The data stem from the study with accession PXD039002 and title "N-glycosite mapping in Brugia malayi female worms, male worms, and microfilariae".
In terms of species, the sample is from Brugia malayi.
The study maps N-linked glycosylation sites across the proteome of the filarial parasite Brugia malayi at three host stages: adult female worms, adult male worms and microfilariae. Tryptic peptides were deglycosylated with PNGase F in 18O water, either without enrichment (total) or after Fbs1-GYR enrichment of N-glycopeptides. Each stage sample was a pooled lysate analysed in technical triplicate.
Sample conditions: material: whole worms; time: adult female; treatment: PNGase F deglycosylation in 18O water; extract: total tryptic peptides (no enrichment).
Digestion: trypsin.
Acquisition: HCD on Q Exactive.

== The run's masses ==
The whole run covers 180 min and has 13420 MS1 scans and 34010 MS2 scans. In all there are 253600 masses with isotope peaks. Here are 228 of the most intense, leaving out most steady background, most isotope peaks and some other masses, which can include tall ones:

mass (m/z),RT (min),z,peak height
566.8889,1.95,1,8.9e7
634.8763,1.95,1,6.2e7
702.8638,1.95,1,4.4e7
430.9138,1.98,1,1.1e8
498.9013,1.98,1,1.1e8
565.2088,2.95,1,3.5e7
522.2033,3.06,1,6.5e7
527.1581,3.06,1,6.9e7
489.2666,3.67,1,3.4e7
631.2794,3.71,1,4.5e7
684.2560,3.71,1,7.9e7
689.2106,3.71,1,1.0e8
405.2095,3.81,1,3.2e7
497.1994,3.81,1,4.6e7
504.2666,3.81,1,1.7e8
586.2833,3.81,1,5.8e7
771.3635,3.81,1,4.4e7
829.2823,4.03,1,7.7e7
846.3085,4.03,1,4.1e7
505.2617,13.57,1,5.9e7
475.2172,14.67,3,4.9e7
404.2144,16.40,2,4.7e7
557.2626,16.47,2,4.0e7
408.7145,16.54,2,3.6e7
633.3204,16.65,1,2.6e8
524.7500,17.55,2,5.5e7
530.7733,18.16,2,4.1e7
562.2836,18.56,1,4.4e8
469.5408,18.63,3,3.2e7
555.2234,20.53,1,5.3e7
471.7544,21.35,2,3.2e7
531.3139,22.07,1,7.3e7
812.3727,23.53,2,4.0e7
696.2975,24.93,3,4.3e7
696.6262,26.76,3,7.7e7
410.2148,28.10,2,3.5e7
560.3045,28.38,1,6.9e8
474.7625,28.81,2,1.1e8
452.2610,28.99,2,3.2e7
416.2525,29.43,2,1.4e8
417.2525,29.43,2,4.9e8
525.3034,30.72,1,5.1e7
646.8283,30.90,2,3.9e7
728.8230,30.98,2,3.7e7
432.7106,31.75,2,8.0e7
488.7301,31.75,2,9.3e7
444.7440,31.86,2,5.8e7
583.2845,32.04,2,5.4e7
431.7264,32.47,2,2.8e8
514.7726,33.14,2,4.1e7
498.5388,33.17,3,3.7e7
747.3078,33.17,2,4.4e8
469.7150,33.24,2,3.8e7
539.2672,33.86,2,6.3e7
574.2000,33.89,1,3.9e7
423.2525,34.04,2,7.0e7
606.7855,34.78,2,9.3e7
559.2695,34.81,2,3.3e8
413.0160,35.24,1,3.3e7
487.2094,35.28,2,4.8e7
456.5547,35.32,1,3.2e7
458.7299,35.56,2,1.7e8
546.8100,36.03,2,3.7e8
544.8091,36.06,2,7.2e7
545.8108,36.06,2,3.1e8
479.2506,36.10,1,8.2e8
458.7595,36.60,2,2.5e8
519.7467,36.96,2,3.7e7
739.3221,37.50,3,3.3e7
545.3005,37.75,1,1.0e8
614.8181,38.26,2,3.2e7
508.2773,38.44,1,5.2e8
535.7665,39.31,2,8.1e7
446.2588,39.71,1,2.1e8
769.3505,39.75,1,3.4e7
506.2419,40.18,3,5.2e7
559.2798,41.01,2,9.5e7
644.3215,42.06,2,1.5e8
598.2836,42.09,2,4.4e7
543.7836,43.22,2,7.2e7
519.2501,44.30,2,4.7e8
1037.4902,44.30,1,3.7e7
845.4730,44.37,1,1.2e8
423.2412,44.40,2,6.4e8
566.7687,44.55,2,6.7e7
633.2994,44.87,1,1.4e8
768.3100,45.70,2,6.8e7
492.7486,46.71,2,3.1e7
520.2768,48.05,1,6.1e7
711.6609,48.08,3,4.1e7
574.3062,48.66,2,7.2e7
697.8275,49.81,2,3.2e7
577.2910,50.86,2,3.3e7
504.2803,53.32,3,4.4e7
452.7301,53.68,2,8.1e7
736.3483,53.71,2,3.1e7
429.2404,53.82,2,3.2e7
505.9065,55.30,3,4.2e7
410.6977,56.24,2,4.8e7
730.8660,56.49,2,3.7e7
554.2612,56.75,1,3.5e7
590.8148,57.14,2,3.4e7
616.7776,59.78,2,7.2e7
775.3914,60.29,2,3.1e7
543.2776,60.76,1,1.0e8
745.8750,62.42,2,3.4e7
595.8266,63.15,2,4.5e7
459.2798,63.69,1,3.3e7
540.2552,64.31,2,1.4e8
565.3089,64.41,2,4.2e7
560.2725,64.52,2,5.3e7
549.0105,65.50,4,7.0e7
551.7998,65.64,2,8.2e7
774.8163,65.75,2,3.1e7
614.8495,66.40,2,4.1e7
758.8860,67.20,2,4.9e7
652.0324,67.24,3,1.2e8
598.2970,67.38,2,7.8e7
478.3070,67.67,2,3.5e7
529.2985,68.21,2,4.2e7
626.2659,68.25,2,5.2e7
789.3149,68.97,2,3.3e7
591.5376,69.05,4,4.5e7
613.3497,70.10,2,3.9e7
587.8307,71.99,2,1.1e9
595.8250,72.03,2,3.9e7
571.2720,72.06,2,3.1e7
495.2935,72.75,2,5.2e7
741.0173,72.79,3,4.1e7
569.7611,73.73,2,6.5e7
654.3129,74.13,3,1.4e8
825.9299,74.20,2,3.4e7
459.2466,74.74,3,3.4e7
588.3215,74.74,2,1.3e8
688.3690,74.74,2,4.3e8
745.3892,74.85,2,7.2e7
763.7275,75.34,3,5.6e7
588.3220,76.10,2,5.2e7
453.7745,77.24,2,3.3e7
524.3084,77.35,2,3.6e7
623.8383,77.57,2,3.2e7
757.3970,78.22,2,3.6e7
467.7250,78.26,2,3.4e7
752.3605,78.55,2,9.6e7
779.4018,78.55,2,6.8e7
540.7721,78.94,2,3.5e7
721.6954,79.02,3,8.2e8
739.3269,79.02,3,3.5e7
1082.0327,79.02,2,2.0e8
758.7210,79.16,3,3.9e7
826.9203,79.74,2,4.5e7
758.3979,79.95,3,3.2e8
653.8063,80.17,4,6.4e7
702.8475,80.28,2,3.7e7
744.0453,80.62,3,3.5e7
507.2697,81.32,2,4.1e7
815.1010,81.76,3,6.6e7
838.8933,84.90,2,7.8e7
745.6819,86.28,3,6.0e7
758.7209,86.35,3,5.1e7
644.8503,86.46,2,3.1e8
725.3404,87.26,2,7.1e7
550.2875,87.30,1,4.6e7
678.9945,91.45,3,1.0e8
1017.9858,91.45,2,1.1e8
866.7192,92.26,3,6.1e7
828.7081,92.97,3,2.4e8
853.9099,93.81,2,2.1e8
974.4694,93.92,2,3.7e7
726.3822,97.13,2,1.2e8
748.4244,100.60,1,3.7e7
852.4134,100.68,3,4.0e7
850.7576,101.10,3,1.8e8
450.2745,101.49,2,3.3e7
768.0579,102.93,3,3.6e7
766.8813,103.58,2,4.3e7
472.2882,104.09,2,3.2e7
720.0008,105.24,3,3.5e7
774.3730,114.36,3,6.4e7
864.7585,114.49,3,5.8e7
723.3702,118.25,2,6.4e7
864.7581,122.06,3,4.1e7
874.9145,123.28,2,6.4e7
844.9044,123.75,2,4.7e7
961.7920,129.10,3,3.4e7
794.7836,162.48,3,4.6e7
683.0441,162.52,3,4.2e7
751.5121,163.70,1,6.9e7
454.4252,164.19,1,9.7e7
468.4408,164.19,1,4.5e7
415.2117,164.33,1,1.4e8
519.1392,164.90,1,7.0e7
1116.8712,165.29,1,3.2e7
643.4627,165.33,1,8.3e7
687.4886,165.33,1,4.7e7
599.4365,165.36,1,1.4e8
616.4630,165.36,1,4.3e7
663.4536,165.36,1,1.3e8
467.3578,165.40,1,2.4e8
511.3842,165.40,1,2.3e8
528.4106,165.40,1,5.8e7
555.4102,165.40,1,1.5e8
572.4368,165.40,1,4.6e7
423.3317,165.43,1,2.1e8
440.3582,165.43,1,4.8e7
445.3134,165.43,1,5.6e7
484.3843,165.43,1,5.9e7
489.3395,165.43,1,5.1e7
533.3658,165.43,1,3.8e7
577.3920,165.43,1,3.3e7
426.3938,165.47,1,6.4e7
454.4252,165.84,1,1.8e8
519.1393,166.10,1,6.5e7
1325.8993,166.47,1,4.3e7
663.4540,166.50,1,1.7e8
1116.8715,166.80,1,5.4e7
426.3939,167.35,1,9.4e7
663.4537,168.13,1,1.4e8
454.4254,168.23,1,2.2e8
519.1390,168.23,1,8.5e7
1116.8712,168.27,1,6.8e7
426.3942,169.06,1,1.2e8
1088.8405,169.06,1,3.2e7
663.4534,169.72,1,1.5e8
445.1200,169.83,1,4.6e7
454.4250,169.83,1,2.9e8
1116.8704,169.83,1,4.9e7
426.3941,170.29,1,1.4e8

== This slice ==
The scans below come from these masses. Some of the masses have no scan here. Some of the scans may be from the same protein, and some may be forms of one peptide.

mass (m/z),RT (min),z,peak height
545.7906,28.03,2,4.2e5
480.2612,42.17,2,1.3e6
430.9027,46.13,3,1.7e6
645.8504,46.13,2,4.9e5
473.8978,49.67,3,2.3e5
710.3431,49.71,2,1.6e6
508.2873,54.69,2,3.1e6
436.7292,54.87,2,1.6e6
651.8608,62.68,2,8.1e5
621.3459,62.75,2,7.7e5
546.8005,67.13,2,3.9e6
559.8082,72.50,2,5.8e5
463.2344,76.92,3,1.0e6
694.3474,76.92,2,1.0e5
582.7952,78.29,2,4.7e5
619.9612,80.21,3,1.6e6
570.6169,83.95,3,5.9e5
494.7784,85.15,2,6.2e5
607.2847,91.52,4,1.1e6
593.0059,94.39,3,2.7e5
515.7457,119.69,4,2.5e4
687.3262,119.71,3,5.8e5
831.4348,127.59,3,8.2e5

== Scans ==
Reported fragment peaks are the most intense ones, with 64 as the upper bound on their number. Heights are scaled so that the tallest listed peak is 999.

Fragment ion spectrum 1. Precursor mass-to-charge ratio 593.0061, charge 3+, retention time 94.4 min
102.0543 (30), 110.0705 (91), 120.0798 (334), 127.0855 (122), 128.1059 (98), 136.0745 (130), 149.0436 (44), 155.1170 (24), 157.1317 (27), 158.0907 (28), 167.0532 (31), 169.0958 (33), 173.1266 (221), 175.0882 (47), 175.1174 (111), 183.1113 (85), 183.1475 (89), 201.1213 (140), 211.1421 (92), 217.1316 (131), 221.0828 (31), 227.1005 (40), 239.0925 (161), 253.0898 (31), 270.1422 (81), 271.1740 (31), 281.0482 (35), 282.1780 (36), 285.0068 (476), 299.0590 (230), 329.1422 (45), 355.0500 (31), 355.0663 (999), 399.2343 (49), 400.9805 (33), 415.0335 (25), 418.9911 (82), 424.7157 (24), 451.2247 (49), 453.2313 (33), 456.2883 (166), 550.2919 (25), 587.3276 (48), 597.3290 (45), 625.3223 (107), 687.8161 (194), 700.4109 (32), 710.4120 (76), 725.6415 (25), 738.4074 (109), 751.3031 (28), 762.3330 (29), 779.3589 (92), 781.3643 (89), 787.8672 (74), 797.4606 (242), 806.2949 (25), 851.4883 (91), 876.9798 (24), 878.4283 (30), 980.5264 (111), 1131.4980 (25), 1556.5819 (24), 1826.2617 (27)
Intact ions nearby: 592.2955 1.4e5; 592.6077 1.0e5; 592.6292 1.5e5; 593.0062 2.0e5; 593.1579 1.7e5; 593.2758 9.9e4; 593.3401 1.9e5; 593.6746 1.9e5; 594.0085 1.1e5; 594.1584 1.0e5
Candidate: LREPELLEPLMPAIR (firm)
Source protein: Coatomer subunit beta (Bma-copb-1, A0A1P6BLV5)
Ion assignments:
* 102.0543 = imm(E)
* 127.0855 = b2-NH3++
* 158.0907 = y1-NH3
* 175.1174 = y1
* 271.1740 = y2-NH3
* 282.1780 = int(PAI)
* 399.2343 = b3
* 456.2883 = y4
* 587.3276 = y5
* 597.3290 = a5
* 625.3223 = b5
* 700.4109 = y6
* 710.4120 = a6
* 738.4074 = b6
* 797.4606 = y7
* 851.4883 = b7
* 980.5264 = b8

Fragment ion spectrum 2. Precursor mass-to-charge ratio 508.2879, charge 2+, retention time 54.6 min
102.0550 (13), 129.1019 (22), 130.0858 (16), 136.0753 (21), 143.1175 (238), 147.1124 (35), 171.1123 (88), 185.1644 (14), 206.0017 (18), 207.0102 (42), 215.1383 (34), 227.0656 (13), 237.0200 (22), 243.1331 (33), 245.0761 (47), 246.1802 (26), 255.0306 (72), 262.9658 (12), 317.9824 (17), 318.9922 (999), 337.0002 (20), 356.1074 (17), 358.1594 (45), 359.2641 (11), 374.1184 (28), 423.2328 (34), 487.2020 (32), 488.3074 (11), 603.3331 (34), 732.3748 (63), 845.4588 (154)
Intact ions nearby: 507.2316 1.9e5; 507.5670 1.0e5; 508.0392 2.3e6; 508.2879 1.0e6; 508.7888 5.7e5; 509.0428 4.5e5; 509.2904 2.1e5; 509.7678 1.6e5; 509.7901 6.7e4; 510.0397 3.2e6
Candidate: AVLEDEIVK (firm)
Source protein: Bm2042 (Bm1_31490, A0A0H5SR66)
Ion assignments:
* 102.0550 = imm(E)
* 129.1019 = y1-H2O
* 130.0858 = y1-NH3
* 143.1175 = a2
* 147.1124 = y1
* 171.1123 = b2
* 246.1802 = y2
* 356.1074 = int(EDE-H2O)
* 358.1594 = int(LED)
* 359.2641 = y3
* 374.1184 = int(EDE)
* 423.2328 = y7++
* 487.2020 = int(LEDE)
* 488.3074 = y4
* 603.3331 = y5
* 732.3748 = y6
* 845.4588 = y7

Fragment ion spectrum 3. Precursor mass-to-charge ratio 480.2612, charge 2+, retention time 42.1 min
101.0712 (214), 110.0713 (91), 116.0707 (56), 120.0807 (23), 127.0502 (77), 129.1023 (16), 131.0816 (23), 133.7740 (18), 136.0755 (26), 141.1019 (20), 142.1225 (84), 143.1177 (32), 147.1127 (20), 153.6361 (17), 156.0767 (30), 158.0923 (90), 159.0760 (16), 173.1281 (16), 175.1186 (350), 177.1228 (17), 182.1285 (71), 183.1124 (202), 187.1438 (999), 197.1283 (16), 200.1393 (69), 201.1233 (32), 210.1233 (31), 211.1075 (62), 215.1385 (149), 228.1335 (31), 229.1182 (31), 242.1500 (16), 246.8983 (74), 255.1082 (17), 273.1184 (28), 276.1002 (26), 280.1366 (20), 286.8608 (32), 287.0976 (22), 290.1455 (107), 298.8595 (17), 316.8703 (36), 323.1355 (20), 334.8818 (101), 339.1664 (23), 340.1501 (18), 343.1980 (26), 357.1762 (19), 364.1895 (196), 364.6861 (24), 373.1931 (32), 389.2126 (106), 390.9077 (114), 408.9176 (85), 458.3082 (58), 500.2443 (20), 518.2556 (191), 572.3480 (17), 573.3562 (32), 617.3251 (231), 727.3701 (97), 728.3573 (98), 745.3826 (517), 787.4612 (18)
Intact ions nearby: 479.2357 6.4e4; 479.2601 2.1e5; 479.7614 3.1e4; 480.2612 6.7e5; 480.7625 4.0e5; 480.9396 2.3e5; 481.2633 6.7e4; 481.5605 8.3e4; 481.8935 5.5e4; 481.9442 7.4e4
Candidate: TIQVEVDR (firm)
Source protein: Coatomer subunit beta (Bma-copb-1, A0A1P6BLV5)
Ion assignments:
* 101.0712 = imm(Q)
* 158.0923 = y1-NH3
* 175.1186 = y1
* 187.1438 = a2
* 197.1283 = b2-H2O
* 200.1393 = int(QV-CO)
* 201.1233 = int(VE-CO)
* 211.1075 = int(VE-H2O)
* 215.1385 = b2
* 228.1335 = int(QV)
* 229.1182 = int(VE)
* 242.1500 = int(IQ)
* 273.1184 = y2-NH3
* 290.1455 = y2
* 339.1664 = int(QVE-H2O)
* 343.1980 = b3
* 357.1762 = int(QVE)
* 364.1895 = y6-H2O++
* 364.6861 = y6-NH3++
* 373.1931 = y6++
* 389.2126 = y3
* 500.2443 = y4-H2O
* 518.2556 = y4
* 617.3251 = y5
* 727.3701 = y6-H2O
* 728.3573 = y6-NH3
* 745.3826 = y6

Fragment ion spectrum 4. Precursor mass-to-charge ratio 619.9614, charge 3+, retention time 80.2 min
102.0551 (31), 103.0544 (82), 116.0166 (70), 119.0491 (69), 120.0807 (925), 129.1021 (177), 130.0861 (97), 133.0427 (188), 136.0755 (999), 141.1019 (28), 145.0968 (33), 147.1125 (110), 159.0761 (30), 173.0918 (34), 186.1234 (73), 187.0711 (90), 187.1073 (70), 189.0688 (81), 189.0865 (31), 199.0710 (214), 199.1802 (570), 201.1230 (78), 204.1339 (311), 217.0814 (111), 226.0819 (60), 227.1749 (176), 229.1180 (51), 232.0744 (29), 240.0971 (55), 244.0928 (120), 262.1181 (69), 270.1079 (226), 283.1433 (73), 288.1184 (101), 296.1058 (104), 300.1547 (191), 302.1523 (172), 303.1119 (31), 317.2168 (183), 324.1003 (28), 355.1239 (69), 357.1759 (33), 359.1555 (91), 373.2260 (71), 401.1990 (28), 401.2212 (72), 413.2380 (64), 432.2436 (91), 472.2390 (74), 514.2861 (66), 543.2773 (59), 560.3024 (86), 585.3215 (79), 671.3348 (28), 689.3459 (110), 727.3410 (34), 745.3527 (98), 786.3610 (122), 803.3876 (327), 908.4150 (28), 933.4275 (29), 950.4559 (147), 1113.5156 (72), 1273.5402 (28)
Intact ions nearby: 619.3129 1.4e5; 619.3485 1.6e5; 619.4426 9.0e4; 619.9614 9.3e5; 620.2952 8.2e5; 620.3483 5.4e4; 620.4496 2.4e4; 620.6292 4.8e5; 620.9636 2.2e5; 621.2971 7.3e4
Candidate: LIDTAAC(cam)YFNEQDLGK (firm)
Source protein: Bm2042 (Bm1_31490, A0A0H5SR66)
Ion assignments:
* 102.0551 = imm(E)
* 120.0807 = imm(F)
* 129.1021 = y1-H2O
* 130.0861 = y1-NH3
* 133.0427 = imm(C(cam))
* 136.0755 = imm(Y)
* 145.0968 = int(TA-CO)
* 147.1125 = y1
* 173.0918 = int(TA)
* 186.1234 = y2-H2O
* 187.1073 = y2-NH3
* 189.0865 = int(DT-CO)
* 199.0710 = int(DT-H2O)
* 199.1802 = a2
* 201.1230 = int(ID-CO)
* 204.1339 = y2
* 217.0814 = int(DT)
* 226.0819 = int(NE-H2O)
* 227.1749 = b2
* 229.1180 = int(ID)
* 232.0744 = int(AC(cam))
* 244.0928 = int(NE)
* 262.1181 = int(FN)
* 270.1079 = int(DTA-H2O)
* 288.1184 = int(DTA)
* 296.1058 = int(C(cam)Y-CO)
* 303.1119 = int(AAC(cam))
* 317.2168 = y3
* 324.1003 = int(C(cam)Y)
* 357.1759 = int(QDL)
* 359.1555 = int(DTAA)
* 401.1990 = int(IDTA)
* 432.2436 = y4
* 514.2861 = b5
* 543.2773 = y5-NH3
* 560.3024 = y5
* 585.3215 = b6
* 671.3348 = y6-H2O
* 689.3459 = y6
* 727.3410 = b7-H2O
* 745.3527 = b7
* 786.3610 = y7-NH3
* 803.3876 = y7
* 908.4150 = b8
* 933.4275 = y8-NH3
* 950.4559 = y8
* 1113.5156 = y9
* 1273.5402 = y10

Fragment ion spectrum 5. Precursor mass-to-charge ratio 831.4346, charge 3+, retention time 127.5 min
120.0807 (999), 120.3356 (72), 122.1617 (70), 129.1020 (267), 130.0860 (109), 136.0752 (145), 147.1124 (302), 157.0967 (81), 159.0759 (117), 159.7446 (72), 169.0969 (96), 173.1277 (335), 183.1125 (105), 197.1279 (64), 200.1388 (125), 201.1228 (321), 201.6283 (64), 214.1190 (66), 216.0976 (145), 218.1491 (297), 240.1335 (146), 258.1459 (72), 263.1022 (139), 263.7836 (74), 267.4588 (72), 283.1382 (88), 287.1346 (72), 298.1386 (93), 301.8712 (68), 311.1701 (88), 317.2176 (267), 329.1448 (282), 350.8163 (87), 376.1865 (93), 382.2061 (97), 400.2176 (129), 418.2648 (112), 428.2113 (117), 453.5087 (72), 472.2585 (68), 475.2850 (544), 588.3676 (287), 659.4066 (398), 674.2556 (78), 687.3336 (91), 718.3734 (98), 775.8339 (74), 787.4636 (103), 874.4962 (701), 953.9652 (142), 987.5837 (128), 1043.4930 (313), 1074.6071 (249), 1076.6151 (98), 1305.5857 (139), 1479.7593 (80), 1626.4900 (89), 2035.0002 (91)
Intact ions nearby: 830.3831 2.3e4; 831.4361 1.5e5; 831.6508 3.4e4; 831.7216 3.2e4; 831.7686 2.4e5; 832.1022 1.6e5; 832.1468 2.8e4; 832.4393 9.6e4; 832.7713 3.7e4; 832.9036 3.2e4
Candidate: VGDGVTGTENLFDLSLSQALGTVAK (firm)
Source protein: Coatomer subunit beta (Bma-copb-1, A0A1P6BLV5)
Ion assignments:
* 120.0807 = imm(F)
* 129.1020 = a2
* 130.0860 = y1-NH3
* 147.1124 = y1
* 157.0967 = b2
* 159.0759 = int(TG)
* 200.1388 = y2-H2O
* 201.1228 = y2-NH3
* 216.0976 = int(SQ)
* 218.1491 = y2
* 240.1335 = int(GVT-H2O)
* 258.1459 = int(GVT)
* 263.1022 = int(FD)
* 287.1346 = int(SQA)
* 317.2176 = y3
* 329.1448 = b4
* 376.1865 = int(LFD)
* 400.2176 = a5
* 418.2648 = y4
* 428.2113 = b5
* 475.2850 = y5
* 588.3676 = y6
* 659.4066 = y7
* 687.3336 = b8
* 787.4636 = y8
* 874.4962 = y9
* 987.5837 = y10
* 1043.4930 = b11
* 1074.6071 = y11
* 1305.5857 = b13

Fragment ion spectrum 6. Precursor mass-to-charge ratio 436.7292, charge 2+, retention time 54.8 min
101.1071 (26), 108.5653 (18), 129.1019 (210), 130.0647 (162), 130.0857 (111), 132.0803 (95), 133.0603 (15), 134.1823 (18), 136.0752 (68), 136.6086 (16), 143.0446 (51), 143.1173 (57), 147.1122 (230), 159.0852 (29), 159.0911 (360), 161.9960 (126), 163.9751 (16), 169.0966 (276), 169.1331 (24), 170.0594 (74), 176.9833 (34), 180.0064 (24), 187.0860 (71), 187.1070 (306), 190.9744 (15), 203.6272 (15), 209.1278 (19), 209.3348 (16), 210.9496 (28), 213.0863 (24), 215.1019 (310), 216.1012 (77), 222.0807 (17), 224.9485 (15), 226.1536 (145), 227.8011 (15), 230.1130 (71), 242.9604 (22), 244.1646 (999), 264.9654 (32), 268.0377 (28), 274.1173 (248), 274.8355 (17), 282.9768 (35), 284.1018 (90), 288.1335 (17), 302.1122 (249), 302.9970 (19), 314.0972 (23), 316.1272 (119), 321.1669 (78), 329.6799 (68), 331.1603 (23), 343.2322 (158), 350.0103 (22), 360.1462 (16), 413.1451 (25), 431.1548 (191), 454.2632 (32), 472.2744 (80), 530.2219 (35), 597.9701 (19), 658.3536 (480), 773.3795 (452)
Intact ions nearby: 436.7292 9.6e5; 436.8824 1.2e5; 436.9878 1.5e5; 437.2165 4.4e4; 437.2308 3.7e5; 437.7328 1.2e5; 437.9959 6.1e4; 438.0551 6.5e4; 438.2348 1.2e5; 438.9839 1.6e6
Candidate: VDWEVPK (firm)
Source protein: Bm2042 (Bm1_31490, A0A0H5SR66)
Ion assignments:
* 101.1071 = imm(K)
* 129.1019 = y1-H2O
* 130.0857 = y1-NH3
* 147.1122 = y1
* 159.0911 = imm(W)
* 187.1070 = a2
* 215.1019 = b2
* 226.1536 = y2-H2O
* 244.1646 = y2
* 274.1173 = int(DW-CO)
* 288.1335 = int(WE-CO)
* 302.1122 = int(DW)
* 316.1272 = int(WE)
* 321.1669 = y5-NH3++
* 329.6799 = y5++
* 343.2322 = y3
* 413.1451 = int(DWE-H2O)
* 431.1548 = int(DWE)
* 454.2632 = y4-H2O
* 472.2744 = y4
* 530.2219 = b4
* 658.3536 = y5
* 773.3795 = y6

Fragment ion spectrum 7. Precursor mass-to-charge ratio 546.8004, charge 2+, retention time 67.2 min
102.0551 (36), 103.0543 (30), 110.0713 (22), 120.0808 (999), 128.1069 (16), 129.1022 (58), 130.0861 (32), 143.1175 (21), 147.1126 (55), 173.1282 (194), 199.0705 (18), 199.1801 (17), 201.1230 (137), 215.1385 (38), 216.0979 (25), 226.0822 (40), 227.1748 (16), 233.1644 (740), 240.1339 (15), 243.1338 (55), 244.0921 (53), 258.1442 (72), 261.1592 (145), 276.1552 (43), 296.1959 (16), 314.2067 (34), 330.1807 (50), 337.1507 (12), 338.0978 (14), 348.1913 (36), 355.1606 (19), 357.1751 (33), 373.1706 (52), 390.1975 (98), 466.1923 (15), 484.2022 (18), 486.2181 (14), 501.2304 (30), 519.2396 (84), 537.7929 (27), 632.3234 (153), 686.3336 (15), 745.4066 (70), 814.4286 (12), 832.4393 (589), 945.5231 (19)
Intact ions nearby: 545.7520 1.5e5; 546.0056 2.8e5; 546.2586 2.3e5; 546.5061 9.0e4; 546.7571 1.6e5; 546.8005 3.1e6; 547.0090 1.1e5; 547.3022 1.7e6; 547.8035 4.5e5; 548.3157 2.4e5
Candidate: FISILENEK (firm)
Source protein: Bm9051 (Bm9051, A0A0H5S3H8)
Ion assignments:
* 102.0551 = imm(E)
* 120.0808 = imm(F)
* 129.1022 = y1-H2O
* 130.0861 = y1-NH3
* 147.1126 = y1
* 173.1282 = int(IS-CO)
* 199.1801 = int(IL-CO)
* 201.1230 = int(IS)
* 215.1385 = int(LE-CO)
* 216.0979 = int(EN-CO)
* 226.0822 = int(EN-H2O)
* 227.1748 = int(IL)
* 233.1644 = a2
* 243.1338 = int(LE)
* 244.0921 = int(EN)
* 258.1442 = y2-H2O
* 261.1592 = b2
* 276.1552 = y2
* 296.1959 = int(ISI-H2O)
* 314.2067 = int(ISI)
* 330.1807 = b3-H2O
* 348.1913 = b3
* 357.1751 = int(LEN)
* 373.1706 = y3-NH3
* 390.1975 = y3
* 486.2181 = int(LENE)
* 501.2304 = y4-H2O
* 519.2396 = y4
* 537.7929 = precursor-H2O++
* 632.3234 = y5
* 745.4066 = y6
* 814.4286 = y7-H2O
* 832.4393 = y7
* 945.5231 = y8

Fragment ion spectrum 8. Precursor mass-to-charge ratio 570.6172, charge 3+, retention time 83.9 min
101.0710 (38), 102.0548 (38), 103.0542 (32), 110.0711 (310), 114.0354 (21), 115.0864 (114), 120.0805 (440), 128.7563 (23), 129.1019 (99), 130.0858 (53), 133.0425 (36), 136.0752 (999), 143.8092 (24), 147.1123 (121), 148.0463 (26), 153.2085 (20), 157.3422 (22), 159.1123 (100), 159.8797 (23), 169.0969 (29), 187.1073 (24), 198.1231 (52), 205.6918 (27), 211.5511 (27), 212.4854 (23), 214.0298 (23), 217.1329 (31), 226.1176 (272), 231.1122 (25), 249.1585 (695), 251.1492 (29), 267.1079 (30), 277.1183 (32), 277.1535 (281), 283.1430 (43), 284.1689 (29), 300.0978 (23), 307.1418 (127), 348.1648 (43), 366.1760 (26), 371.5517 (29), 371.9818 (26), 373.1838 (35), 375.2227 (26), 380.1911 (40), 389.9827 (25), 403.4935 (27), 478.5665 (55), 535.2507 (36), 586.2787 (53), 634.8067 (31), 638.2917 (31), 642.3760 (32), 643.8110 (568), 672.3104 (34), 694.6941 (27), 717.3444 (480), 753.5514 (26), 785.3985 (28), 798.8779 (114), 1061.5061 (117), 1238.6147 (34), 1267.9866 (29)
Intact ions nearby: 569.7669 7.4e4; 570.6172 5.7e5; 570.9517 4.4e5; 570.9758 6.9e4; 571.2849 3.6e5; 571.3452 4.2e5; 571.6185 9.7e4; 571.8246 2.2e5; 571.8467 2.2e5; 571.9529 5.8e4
Candidate: LYFPQFELHEVC(cam)K (firm)
Source protein: Bm2042 (Bm1_31490, A0A0H5SR66)
Ion assignments:
* 101.0710 = imm(Q)
* 102.0548 = imm(E)
* 110.0711 = imm(H)
* 120.0805 = imm(F)
* 129.1019 = y1-H2O
* 130.0858 = y1-NH3
* 133.0425 = imm(C(cam))
* 136.0752 = imm(Y)
* 147.1123 = y1
* 198.1231 = int(PQ-CO)
* 226.1176 = int(PQ)
* 249.1585 = a2
* 251.1492 = int(LH)
* 267.1079 = int(HE)
* 277.1183 = int(FE)
* 277.1535 = b2
* 307.1418 = y2
* 348.1648 = int(HEV-H2O)
* 366.1760 = int(HEV)
* 373.1838 = int(FPQ)
* 380.1911 = int(ELH)
* 478.5665 = y11+++
* 535.2507 = y4
* 586.2787 = y9-H2O++
* 634.8067 = y10-H2O++
* 643.8110 = y10++
* 672.3104 = y5
* 717.3444 = y11++
* 785.3985 = y6
* 798.8779 = y12++
* 1061.5061 = y8

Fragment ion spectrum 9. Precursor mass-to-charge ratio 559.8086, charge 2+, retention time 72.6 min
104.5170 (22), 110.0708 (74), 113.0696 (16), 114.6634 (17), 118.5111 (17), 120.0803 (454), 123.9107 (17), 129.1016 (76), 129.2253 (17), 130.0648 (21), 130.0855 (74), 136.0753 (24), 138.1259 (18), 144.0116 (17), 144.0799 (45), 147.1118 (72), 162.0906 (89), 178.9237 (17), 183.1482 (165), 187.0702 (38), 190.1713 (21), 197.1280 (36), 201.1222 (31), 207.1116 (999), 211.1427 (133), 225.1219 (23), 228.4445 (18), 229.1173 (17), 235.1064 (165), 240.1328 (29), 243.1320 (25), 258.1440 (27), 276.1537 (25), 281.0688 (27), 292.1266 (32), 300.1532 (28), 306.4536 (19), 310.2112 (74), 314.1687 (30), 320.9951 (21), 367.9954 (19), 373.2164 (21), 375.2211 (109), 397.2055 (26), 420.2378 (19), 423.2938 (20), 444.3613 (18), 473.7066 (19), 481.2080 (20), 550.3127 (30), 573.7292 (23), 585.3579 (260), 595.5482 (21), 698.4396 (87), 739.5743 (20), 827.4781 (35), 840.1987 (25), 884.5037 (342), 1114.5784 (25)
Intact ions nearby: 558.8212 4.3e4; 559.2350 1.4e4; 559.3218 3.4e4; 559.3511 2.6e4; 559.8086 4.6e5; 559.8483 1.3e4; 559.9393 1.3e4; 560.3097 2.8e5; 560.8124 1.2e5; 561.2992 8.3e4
Candidate: SFGELPIVEK (firm)
Source protein: Coatomer subunit beta (Bma-copb-1, A0A1P6BLV5)
Ion assignments:
* 120.0803 = imm(F)
* 129.1016 = y1-H2O
* 130.0855 = y1-NH3
* 147.1118 = y1
* 183.1482 = int(LP-CO)
* 187.0702 = int(GE)
* 201.1222 = int(VE-CO)
* 207.1116 = a2
* 211.1427 = int(LP)
* 225.1219 = int(EL-H2O)
* 229.1173 = int(VE)
* 235.1064 = b2
* 243.1320 = int(EL)
* 258.1440 = y2-H2O
* 276.1537 = y2
* 292.1266 = b3
* 300.1532 = int(GEL)
* 310.2112 = int(PIV)
* 375.2211 = y3
* 397.2055 = int(GELP)
* 423.2938 = int(LPIV)
* 585.3579 = y5
* 698.4396 = y6
* 827.4781 = y7
* 884.5037 = y8

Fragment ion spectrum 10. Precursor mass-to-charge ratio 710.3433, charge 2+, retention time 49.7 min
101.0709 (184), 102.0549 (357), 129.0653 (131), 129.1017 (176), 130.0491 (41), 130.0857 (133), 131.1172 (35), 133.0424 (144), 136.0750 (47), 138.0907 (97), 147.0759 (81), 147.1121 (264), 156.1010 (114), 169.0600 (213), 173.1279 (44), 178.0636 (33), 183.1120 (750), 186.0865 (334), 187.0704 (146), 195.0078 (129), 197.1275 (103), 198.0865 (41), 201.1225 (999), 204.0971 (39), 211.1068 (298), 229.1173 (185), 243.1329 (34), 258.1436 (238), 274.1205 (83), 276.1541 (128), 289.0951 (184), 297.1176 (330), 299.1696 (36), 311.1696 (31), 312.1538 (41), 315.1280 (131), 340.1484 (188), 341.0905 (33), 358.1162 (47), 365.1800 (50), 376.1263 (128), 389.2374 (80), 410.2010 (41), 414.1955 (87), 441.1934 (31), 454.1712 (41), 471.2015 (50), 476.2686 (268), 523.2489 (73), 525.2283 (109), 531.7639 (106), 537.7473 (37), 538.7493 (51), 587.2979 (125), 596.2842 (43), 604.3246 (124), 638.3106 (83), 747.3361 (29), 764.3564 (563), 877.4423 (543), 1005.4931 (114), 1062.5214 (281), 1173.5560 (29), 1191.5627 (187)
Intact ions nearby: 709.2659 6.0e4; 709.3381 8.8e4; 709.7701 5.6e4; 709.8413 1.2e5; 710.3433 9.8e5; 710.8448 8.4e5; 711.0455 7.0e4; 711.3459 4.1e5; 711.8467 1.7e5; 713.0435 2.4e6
Candidate: EVEGQLC(cam)QSLEK (firm)
Source protein: Bm2042 (Bm1_31490, A0A0H5SR66)
Ion assignments:
* 101.0709 = imm(Q)
* 102.0549 = a1
* 129.1017 = y1-H2O
* 130.0857 = y1-NH3
* 133.0424 = imm(C(cam))
* 147.1121 = y1
* 169.0600 = int(EG-H2O)
* 186.0865 = int(GQ)
* 187.0704 = int(EG)
* 201.1225 = a2
* 211.1068 = b2-H2O
* 229.1173 = b2
* 243.1329 = int(LE)
* 258.1436 = y2-H2O
* 274.1205 = int(LC(cam))
* 276.1541 = y2
* 289.0951 = int(C(cam)Q)
* 297.1176 = int(EGQ-H2O)
* 299.1696 = int(GQL)
* 315.1280 = int(EGQ)
* 340.1484 = b3-H2O
* 358.1162 = int(C(cam)QS-H2O)
* 376.1263 = int(C(cam)QS)
* 389.2374 = y3
* 414.1955 = int(VEGQ)
* 476.2686 = y4
* 523.2489 = y9-NH3++
* 525.2283 = b5-H2O
* 531.7639 = y9++
* 587.2979 = y5-NH3
* 596.2842 = y10++
* 604.3246 = y5
* 638.3106 = b6-H2O
* 747.3361 = y6-NH3
* 764.3564 = y6
* 877.4423 = y7
* 1005.4931 = y8
* 1062.5214 = y9
* 1173.5560 = y10-H2O
* 1191.5627 = y10

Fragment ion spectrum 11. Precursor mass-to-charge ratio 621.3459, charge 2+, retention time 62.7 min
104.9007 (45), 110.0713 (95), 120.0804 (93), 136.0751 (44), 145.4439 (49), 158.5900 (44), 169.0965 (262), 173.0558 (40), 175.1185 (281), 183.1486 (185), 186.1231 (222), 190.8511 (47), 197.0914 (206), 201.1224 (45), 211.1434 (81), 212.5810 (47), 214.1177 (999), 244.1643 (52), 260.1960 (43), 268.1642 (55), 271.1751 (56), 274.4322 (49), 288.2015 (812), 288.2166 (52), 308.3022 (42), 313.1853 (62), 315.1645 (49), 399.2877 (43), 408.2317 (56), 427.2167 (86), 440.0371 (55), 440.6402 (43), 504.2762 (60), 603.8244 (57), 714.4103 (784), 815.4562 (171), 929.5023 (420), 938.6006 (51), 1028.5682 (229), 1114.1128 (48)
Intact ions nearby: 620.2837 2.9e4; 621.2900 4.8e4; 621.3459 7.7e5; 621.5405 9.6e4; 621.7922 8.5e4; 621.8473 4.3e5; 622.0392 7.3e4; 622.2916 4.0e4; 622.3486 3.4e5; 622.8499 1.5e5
Candidate: VNVNTPITDLR (firm)
Source protein: Coatomer subunit beta (Bma-copb-1, A0A1P6BLV5)
Ion assignments:
* 175.1185 = y1
* 183.1486 = int(PI-CO)
* 186.1231 = a2
* 197.0914 = b2-NH3
* 211.1434 = int(PI)
* 214.1177 = b2
* 271.1751 = y2-NH3
* 288.2015 = y2
* 313.1853 = b3
* 315.1645 = int(VNT)
* 408.2317 = y7++
* 427.2167 = int(PITD)
* 504.2762 = y4
* 714.4103 = y6
* 815.4562 = y7
* 929.5023 = y8
* 1028.5682 = y9

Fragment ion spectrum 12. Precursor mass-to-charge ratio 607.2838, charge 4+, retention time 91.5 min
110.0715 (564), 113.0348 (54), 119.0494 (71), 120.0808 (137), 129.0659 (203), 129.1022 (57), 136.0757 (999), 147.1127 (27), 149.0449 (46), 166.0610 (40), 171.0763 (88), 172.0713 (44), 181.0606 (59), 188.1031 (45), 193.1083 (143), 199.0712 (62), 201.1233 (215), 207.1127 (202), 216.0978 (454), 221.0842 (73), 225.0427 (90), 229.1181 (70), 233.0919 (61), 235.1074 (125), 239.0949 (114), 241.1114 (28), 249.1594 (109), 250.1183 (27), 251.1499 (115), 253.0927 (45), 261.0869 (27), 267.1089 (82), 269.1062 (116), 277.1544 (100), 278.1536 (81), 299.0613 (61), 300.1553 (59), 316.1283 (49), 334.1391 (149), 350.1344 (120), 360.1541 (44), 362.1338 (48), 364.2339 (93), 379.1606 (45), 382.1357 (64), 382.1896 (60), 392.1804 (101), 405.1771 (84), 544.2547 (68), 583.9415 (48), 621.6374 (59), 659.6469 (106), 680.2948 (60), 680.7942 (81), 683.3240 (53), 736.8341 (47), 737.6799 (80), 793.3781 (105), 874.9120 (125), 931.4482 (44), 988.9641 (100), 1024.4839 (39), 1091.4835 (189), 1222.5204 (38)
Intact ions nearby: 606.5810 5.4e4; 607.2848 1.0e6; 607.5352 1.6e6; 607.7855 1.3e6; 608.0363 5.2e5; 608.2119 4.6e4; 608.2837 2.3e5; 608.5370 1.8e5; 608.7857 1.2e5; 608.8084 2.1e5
Candidate: TNYADLYLIHMPTSFDHEMK (firm)
Source protein: Bm2042 (Bm1_31490, A0A0H5SR66)
Ion assignments:
* 110.0715 = imm(H)
* 120.0808 = imm(F)
* 129.1022 = y1-H2O
* 136.0757 = imm(Y)
* 147.1127 = y1
* 188.1031 = a2
* 199.0712 = b2-NH3
* 201.1233 = int(DL-CO)
* 207.1127 = int(YA-CO)
* 216.0978 = b2
* 229.1181 = int(DL)
* 235.1074 = int(YA)
* 241.1114 = int(HM-CO)
* 249.1594 = int(LY-CO)
* 251.1499 = int(IH)
* 253.0927 = int(DH)
* 267.1089 = int(HE)
* 269.1062 = int(HM)
* 277.1544 = int(LY)
* 278.1536 = y2
* 300.1553 = int(ADL)
* 350.1344 = int(YAD)
* 362.1338 = b3-NH3
* 364.2339 = int(LIH)
* 379.1606 = b3
* 382.1357 = int(DHE)
* 382.1896 = int(IHM)
* 392.1804 = int(DLY)
* 544.2547 = y4
* 659.6469 = y16+++
* 680.2948 = y11++
* 680.7942 = y11++ M+1
* 683.3240 = y17+++
* 736.8341 = y12++
* 737.6799 = y18+++
* 793.3781 = y13++
* 874.9120 = y14++
* 931.4482 = y15++
* 988.9641 = y16++
* 1024.4839 = y17++
* 1091.4835 = y9
* 1222.5204 = y10

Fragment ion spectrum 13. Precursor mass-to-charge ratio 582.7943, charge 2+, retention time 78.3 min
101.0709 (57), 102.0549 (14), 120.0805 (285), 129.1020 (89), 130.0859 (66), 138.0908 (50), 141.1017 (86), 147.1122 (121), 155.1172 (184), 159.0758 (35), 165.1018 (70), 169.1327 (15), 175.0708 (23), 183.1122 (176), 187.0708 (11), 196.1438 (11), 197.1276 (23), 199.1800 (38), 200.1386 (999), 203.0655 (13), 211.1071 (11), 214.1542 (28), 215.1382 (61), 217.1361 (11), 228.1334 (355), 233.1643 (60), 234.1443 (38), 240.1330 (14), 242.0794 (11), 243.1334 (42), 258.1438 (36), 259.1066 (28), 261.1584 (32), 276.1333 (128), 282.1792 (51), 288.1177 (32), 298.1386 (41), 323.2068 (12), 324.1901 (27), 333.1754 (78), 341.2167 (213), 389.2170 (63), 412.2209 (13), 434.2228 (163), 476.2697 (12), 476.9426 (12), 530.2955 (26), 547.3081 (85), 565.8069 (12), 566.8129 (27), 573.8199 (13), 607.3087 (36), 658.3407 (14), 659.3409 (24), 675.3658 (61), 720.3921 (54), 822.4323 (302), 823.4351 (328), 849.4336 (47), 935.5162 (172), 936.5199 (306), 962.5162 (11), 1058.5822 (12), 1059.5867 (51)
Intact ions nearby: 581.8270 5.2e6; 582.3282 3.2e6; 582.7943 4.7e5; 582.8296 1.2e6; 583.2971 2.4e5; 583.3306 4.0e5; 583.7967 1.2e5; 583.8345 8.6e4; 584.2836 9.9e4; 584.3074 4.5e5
Candidate: DSLELMLESK (good)
Source protein: Coatomer subunit beta (Bma-copb-1, A0A1P6BLV5)
Ion assignments:
* 102.0549 = imm(E)
* 129.1020 = y1-H2O
* 130.0859 = y1-NH3
* 147.1122 = y1
* 175.0708 = a2
* 203.0655 = b2
* 234.1443 = y2
* 298.1386 = b3-H2O
* 476.2697 = y4
* 607.3087 = y5
* 720.3921 = y6
* 849.4336 = y7
* 962.5162 = y8
Further peaks fit a co-eluting peptide: NLIFQITGEK (2+, m/z 581.83): b2 228.1334, y3 333.1754, b3 341.2167, y4 434.2228, y5 547.3081, y6 675.3658, y7 822.4323, y8 935.5162

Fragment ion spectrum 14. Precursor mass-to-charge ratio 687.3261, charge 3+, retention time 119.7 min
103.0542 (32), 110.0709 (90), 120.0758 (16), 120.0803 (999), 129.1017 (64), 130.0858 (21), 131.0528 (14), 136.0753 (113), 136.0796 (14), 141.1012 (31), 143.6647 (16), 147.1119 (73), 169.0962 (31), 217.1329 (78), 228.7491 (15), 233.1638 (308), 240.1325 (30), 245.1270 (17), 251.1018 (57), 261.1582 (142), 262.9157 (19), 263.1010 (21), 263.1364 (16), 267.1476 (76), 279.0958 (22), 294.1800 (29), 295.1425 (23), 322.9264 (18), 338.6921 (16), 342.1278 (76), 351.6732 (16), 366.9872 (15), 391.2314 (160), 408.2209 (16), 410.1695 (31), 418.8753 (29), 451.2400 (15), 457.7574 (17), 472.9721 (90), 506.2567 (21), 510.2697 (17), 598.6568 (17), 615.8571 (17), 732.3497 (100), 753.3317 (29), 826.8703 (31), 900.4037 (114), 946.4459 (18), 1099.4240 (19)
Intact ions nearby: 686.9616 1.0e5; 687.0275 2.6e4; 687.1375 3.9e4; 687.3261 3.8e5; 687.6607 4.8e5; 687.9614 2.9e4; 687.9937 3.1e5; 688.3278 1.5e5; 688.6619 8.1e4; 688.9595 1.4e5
Candidate: LFFFDYMINHPEDPFK (firm)
Source protein: Bm2042 (Bm1_31490, A0A0H5SR66)
Ion assignments:
* 110.0709 = imm(H)
* 120.0803 = imm(F)
* 129.1017 = y1-H2O
* 130.0858 = y1-NH3
* 136.0753 = imm(Y)
* 147.1119 = y1
* 217.1329 = int(PF-CO)
* 233.1638 = a2
* 245.1270 = int(PF)
* 251.1018 = int(DY-CO)
* 261.1582 = b2
* 263.1010 = int(FD)
* 267.1476 = int(FF-CO)
* 279.0958 = int(DY)
* 294.1800 = y2
* 295.1425 = int(FF)
* 342.1278 = int(PED)
* 391.2314 = y3
* 408.2209 = b3
* 410.1695 = int(FFD)
* 506.2567 = y4
* 732.3497 = y6
* 753.3317 = y12++
* 826.8703 = y13++
* 900.4037 = y14++

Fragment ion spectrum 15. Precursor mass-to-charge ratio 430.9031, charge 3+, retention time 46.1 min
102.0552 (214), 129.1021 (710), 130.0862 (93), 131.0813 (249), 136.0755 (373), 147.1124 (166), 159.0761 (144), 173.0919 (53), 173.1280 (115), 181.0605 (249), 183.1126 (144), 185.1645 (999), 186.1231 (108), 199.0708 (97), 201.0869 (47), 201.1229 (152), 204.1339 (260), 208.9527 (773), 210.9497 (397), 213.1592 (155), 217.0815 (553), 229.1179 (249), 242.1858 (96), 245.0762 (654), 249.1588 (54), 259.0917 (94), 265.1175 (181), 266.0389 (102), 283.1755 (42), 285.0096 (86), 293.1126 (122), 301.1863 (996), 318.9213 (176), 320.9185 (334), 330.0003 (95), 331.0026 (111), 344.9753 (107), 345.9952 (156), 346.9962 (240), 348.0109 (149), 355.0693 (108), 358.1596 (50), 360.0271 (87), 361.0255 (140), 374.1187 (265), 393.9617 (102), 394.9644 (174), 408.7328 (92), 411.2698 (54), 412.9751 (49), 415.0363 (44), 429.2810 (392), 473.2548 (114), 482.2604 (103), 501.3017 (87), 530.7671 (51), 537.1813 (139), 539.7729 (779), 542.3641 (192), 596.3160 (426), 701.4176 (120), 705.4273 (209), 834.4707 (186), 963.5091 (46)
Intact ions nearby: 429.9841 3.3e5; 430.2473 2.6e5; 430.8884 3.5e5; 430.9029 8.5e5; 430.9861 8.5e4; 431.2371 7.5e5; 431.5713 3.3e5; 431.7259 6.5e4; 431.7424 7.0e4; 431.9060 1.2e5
Candidate: VLDEEYIKPGK (firm)
Source protein: Bm2042 (Bm1_31490, A0A0H5SR66)
Ion assignments:
* 102.0552 = imm(E)
* 129.1021 = y1-H2O
* 130.0862 = y1-NH3
* 136.0755 = imm(Y)
* 147.1124 = y1
* 185.1645 = a2
* 186.1231 = y2-H2O
* 204.1339 = y2
* 213.1592 = b2
* 283.1755 = y3-H2O
* 301.1863 = y3
* 358.1596 = int(LDE)
* 374.1187 = int(DEE)
* 408.7328 = y7-H2O++
* 411.2698 = y4-H2O
* 429.2810 = y4
* 473.2548 = y8-H2O++
* 482.2604 = y8++
* 530.7671 = y9-H2O++
* 537.1813 = int(DEEY)
* 539.7729 = y9++
* 542.3641 = y5
* 596.3160 = y10++
* 705.4273 = y6
* 834.4707 = y7
* 963.5091 = y8

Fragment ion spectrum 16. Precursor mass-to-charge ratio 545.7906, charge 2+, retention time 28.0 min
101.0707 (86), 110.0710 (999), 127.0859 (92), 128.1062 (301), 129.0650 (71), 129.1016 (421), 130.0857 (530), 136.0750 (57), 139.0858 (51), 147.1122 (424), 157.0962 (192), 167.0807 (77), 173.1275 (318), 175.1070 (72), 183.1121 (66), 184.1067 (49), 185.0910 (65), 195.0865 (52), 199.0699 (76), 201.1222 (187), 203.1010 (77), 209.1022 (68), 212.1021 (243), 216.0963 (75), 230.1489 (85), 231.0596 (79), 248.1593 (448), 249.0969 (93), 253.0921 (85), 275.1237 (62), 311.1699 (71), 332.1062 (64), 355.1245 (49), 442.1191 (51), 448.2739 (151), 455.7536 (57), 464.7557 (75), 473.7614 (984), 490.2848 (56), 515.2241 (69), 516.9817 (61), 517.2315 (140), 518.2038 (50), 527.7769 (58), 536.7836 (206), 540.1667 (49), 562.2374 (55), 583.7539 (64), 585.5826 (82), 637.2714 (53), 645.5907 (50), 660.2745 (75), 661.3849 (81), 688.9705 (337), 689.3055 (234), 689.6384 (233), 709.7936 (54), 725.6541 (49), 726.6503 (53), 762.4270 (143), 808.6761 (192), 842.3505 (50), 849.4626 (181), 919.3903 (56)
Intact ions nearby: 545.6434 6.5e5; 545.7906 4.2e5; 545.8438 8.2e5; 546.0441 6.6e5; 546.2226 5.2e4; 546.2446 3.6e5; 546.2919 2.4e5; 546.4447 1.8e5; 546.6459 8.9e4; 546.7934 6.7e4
Candidate: SGPSTNVTVTK (firm)
Source protein: pyruvate dehydrogenase (acetyl-transferring) (bma-pdha-1.1, A0A0K0IQJ7)
Ion assignments:
* 129.1016 = y1-H2O
* 130.0857 = y1-NH3
* 147.1122 = y1
* 230.1489 = y2-H2O
* 248.1593 = y2
* 448.2739 = y4
* 464.7557 = y9-H2O++
* 473.7614 = y9++
* 536.7836 = precursor-H2O++
* 661.3849 = y6
* 762.4270 = y7
* 849.4626 = y8

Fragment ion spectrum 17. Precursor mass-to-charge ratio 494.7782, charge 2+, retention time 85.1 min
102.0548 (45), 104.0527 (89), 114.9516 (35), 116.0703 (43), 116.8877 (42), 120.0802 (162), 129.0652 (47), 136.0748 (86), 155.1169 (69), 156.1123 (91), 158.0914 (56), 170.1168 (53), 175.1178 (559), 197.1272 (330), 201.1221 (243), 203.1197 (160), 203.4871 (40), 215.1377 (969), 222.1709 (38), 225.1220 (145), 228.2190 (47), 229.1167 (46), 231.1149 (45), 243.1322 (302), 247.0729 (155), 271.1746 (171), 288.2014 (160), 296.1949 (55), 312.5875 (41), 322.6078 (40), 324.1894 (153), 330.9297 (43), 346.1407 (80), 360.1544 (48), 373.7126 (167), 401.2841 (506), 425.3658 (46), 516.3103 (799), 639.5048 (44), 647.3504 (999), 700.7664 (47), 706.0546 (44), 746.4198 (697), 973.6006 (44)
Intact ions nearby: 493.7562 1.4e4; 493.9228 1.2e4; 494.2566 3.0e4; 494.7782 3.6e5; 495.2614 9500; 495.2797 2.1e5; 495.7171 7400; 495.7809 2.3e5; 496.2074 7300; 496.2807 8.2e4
Candidate: ELVMDILR (firm)
Source protein: Coatomer subunit beta (Bma-copb-1, A0A1P6BLV5)
Ion assignments:
* 102.0548 = a1
* 104.0527 = imm(M)
* 158.0914 = y1-NH3
* 175.1178 = y1
* 201.1221 = int(DI-CO)
* 203.1197 = int(VM-CO)
* 215.1377 = a2
* 225.1220 = b2-H2O
* 229.1167 = int(DI)
* 231.1149 = int(VM)
* 243.1322 = b2
* 247.0729 = int(MD)
* 271.1746 = y2-NH3
* 288.2014 = y2
* 324.1894 = b3-H2O
* 346.1407 = int(VMD)
* 360.1544 = int(MDI)
* 373.7126 = y6++
* 401.2841 = y3
* 516.3103 = y4
* 647.3504 = y5
* 746.4198 = y6

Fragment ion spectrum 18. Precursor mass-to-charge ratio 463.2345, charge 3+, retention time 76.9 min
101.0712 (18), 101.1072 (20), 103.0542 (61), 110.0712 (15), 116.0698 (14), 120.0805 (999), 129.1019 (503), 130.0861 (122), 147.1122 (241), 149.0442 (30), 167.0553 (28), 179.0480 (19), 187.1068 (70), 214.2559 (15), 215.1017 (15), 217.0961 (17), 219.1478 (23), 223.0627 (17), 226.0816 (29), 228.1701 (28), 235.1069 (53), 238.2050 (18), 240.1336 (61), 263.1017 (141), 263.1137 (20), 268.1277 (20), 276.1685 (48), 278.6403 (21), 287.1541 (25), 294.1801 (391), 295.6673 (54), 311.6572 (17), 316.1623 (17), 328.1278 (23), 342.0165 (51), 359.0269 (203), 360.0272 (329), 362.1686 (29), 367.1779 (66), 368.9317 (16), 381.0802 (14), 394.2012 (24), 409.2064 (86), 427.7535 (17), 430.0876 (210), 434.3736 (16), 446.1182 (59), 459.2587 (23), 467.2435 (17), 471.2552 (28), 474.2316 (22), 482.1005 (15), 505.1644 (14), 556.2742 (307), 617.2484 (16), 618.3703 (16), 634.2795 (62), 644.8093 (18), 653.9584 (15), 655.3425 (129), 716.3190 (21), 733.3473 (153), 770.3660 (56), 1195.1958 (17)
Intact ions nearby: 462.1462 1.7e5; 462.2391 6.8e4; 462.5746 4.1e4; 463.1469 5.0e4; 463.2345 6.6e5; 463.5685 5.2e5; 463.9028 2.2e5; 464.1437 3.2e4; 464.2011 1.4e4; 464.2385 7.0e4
Candidate: VKENFDVFDFK (firm)
Source protein: Bm2042 (Bm1_31490, A0A0H5SR66)
Ion assignments:
* 101.1072 = imm(K)
* 120.0805 = imm(F)
* 129.1019 = y1-H2O
* 130.0861 = y1-NH3
* 147.1122 = y1
* 187.1068 = int(DV-CO)
* 215.1017 = int(DV)
* 228.1701 = b2
* 235.1069 = int(FD-CO)
* 263.1017 = int(FD)
* 276.1685 = y2-H2O
* 278.6403 = y4++
* 294.1801 = y2
* 362.1686 = int(FDV)
* 367.1779 = b6++
* 409.2064 = y3
* 471.2552 = b4
* 556.2742 = y4
* 644.8093 = y10++
* 655.3425 = y5
* 716.3190 = b6-NH3
* 733.3473 = b6
* 770.3660 = y6

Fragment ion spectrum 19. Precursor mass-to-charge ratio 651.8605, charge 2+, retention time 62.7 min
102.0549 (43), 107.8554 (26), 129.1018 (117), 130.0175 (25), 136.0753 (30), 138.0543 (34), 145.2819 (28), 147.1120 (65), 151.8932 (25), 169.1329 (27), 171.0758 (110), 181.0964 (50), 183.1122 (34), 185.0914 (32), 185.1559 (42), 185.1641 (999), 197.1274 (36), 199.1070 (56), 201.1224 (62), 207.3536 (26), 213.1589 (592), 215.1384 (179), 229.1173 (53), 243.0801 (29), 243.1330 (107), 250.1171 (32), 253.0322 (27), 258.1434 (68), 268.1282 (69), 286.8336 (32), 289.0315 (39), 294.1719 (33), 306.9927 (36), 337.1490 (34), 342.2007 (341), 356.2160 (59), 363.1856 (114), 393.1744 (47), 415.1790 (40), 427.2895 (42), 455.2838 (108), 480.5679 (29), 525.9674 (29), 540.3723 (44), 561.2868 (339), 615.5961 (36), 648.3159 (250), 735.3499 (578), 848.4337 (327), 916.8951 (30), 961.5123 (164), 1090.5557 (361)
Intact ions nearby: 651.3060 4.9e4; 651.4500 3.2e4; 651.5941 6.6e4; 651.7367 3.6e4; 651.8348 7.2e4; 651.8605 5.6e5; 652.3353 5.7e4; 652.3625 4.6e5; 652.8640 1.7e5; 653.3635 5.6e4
Candidate: LVELLSSPTSEK (firm)
Source protein: Coatomer subunit beta (Bma-copb-1, A0A1P6BLV5)
Ion assignments:
* 102.0549 = imm(E)
* 129.1018 = y1-H2O
* 147.1120 = y1
* 181.0964 = int(PT-H2O)
* 183.1122 = int(LS-H2O)
* 185.0914 = int(SP)
* 185.1641 = a2
* 199.1070 = int(PT)
* 201.1224 = int(LS)
* 213.1589 = b2
* 215.1384 = int(EL-CO)
* 229.1173 = int(VE)
* 243.1330 = int(EL)
* 258.1434 = y2-H2O
* 342.2007 = b3
* 356.2160 = int(ELL)
* 363.1856 = y3
* 415.1790 = int(PTSE)
* 427.2895 = a4
* 455.2838 = b4
* 561.2868 = y5
* 648.3159 = y6
* 735.3499 = y7
* 848.4337 = y8
* 961.5123 = y9
* 1090.5557 = y10

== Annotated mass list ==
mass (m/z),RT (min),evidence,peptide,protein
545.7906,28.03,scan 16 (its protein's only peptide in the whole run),SGPSTNVTVTK,bma-pdha-1.1 (rests on one peptide)
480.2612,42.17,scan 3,TIQVEVDR,Bma-copb-1
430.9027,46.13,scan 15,VLDEEYIKPGK,Bm2042 (A0A0H5SR66)
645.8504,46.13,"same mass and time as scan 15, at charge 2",VLDEEYIKPGK,Bm2042 (A0A0H5SR66)
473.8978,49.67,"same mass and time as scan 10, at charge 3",EVEGQLC(cam)QSLEK,Bm2042 (A0A0H5SR66)
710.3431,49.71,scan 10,EVEGQLC(cam)QSLEK,Bm2042 (A0A0H5SR66)
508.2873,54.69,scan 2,AVLEDEIVK,Bm2042 (A0A0H5SR66)
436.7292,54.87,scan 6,VDWEVPK,Bm2042 (A0A0H5SR66)
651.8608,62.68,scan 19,LVELLSSPTSEK,Bma-copb-1
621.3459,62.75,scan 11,VNVNTPITDLR,Bma-copb-1
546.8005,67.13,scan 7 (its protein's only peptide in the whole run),FISILENEK,Bm9051 (A0A0H5S3H8) (rests on one peptide)
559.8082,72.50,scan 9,SFGELPIVEK,Bma-copb-1
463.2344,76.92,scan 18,VKENFDVFDFK,Bm2042 (A0A0H5SR66)
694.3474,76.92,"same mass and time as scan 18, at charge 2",VKENFDVFDFK,Bm2042 (A0A0H5SR66)
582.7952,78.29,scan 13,DSLELMLESK,Bma-copb-1
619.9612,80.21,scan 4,LIDTAAC(cam)YFNEQDLGK,Bm2042 (A0A0H5SR66)
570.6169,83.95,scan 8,LYFPQFELHEVC(cam)K,Bm2042 (A0A0H5SR66)
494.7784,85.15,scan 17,ELVMDILR,Bma-copb-1
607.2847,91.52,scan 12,TNYADLYLIHMPTSFDHEMK,Bm2042 (A0A0H5SR66)
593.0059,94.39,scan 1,LREPELLEPLMPAIR,Bma-copb-1
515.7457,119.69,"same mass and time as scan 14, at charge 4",LFFFDYMINHPEDPFK,Bm2042 (A0A0H5SR66)
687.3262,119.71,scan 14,LFFFDYMINHPEDPFK,Bm2042 (A0A0H5SR66)
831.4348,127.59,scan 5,VGDGVTGTENLFDLSLSQALGTVAK,Bma-copb-1

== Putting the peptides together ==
- Scans 1, 3, 5, 9, 11, 13, 17 and 19: 8 peptides of Coatomer subunit beta (Bma-copb-1, A0A1P6BLV5). These scans cover residues 128-142, 306-317, 321-328, 482-491, 643-652, 666-673, 684-708 and 859-869 of its 969 residues.
- Scans 2, 4, 6, 8, 10, 12, 14, 15 and 18: 9 peptides of Bm2042 (Bm1_31490, A0A0H5SR66). These scans cover residues 43-69, 90-101, 104-123, 180-192, 210-216, 227-235, 270-280 and 298-313 of its 317 residues.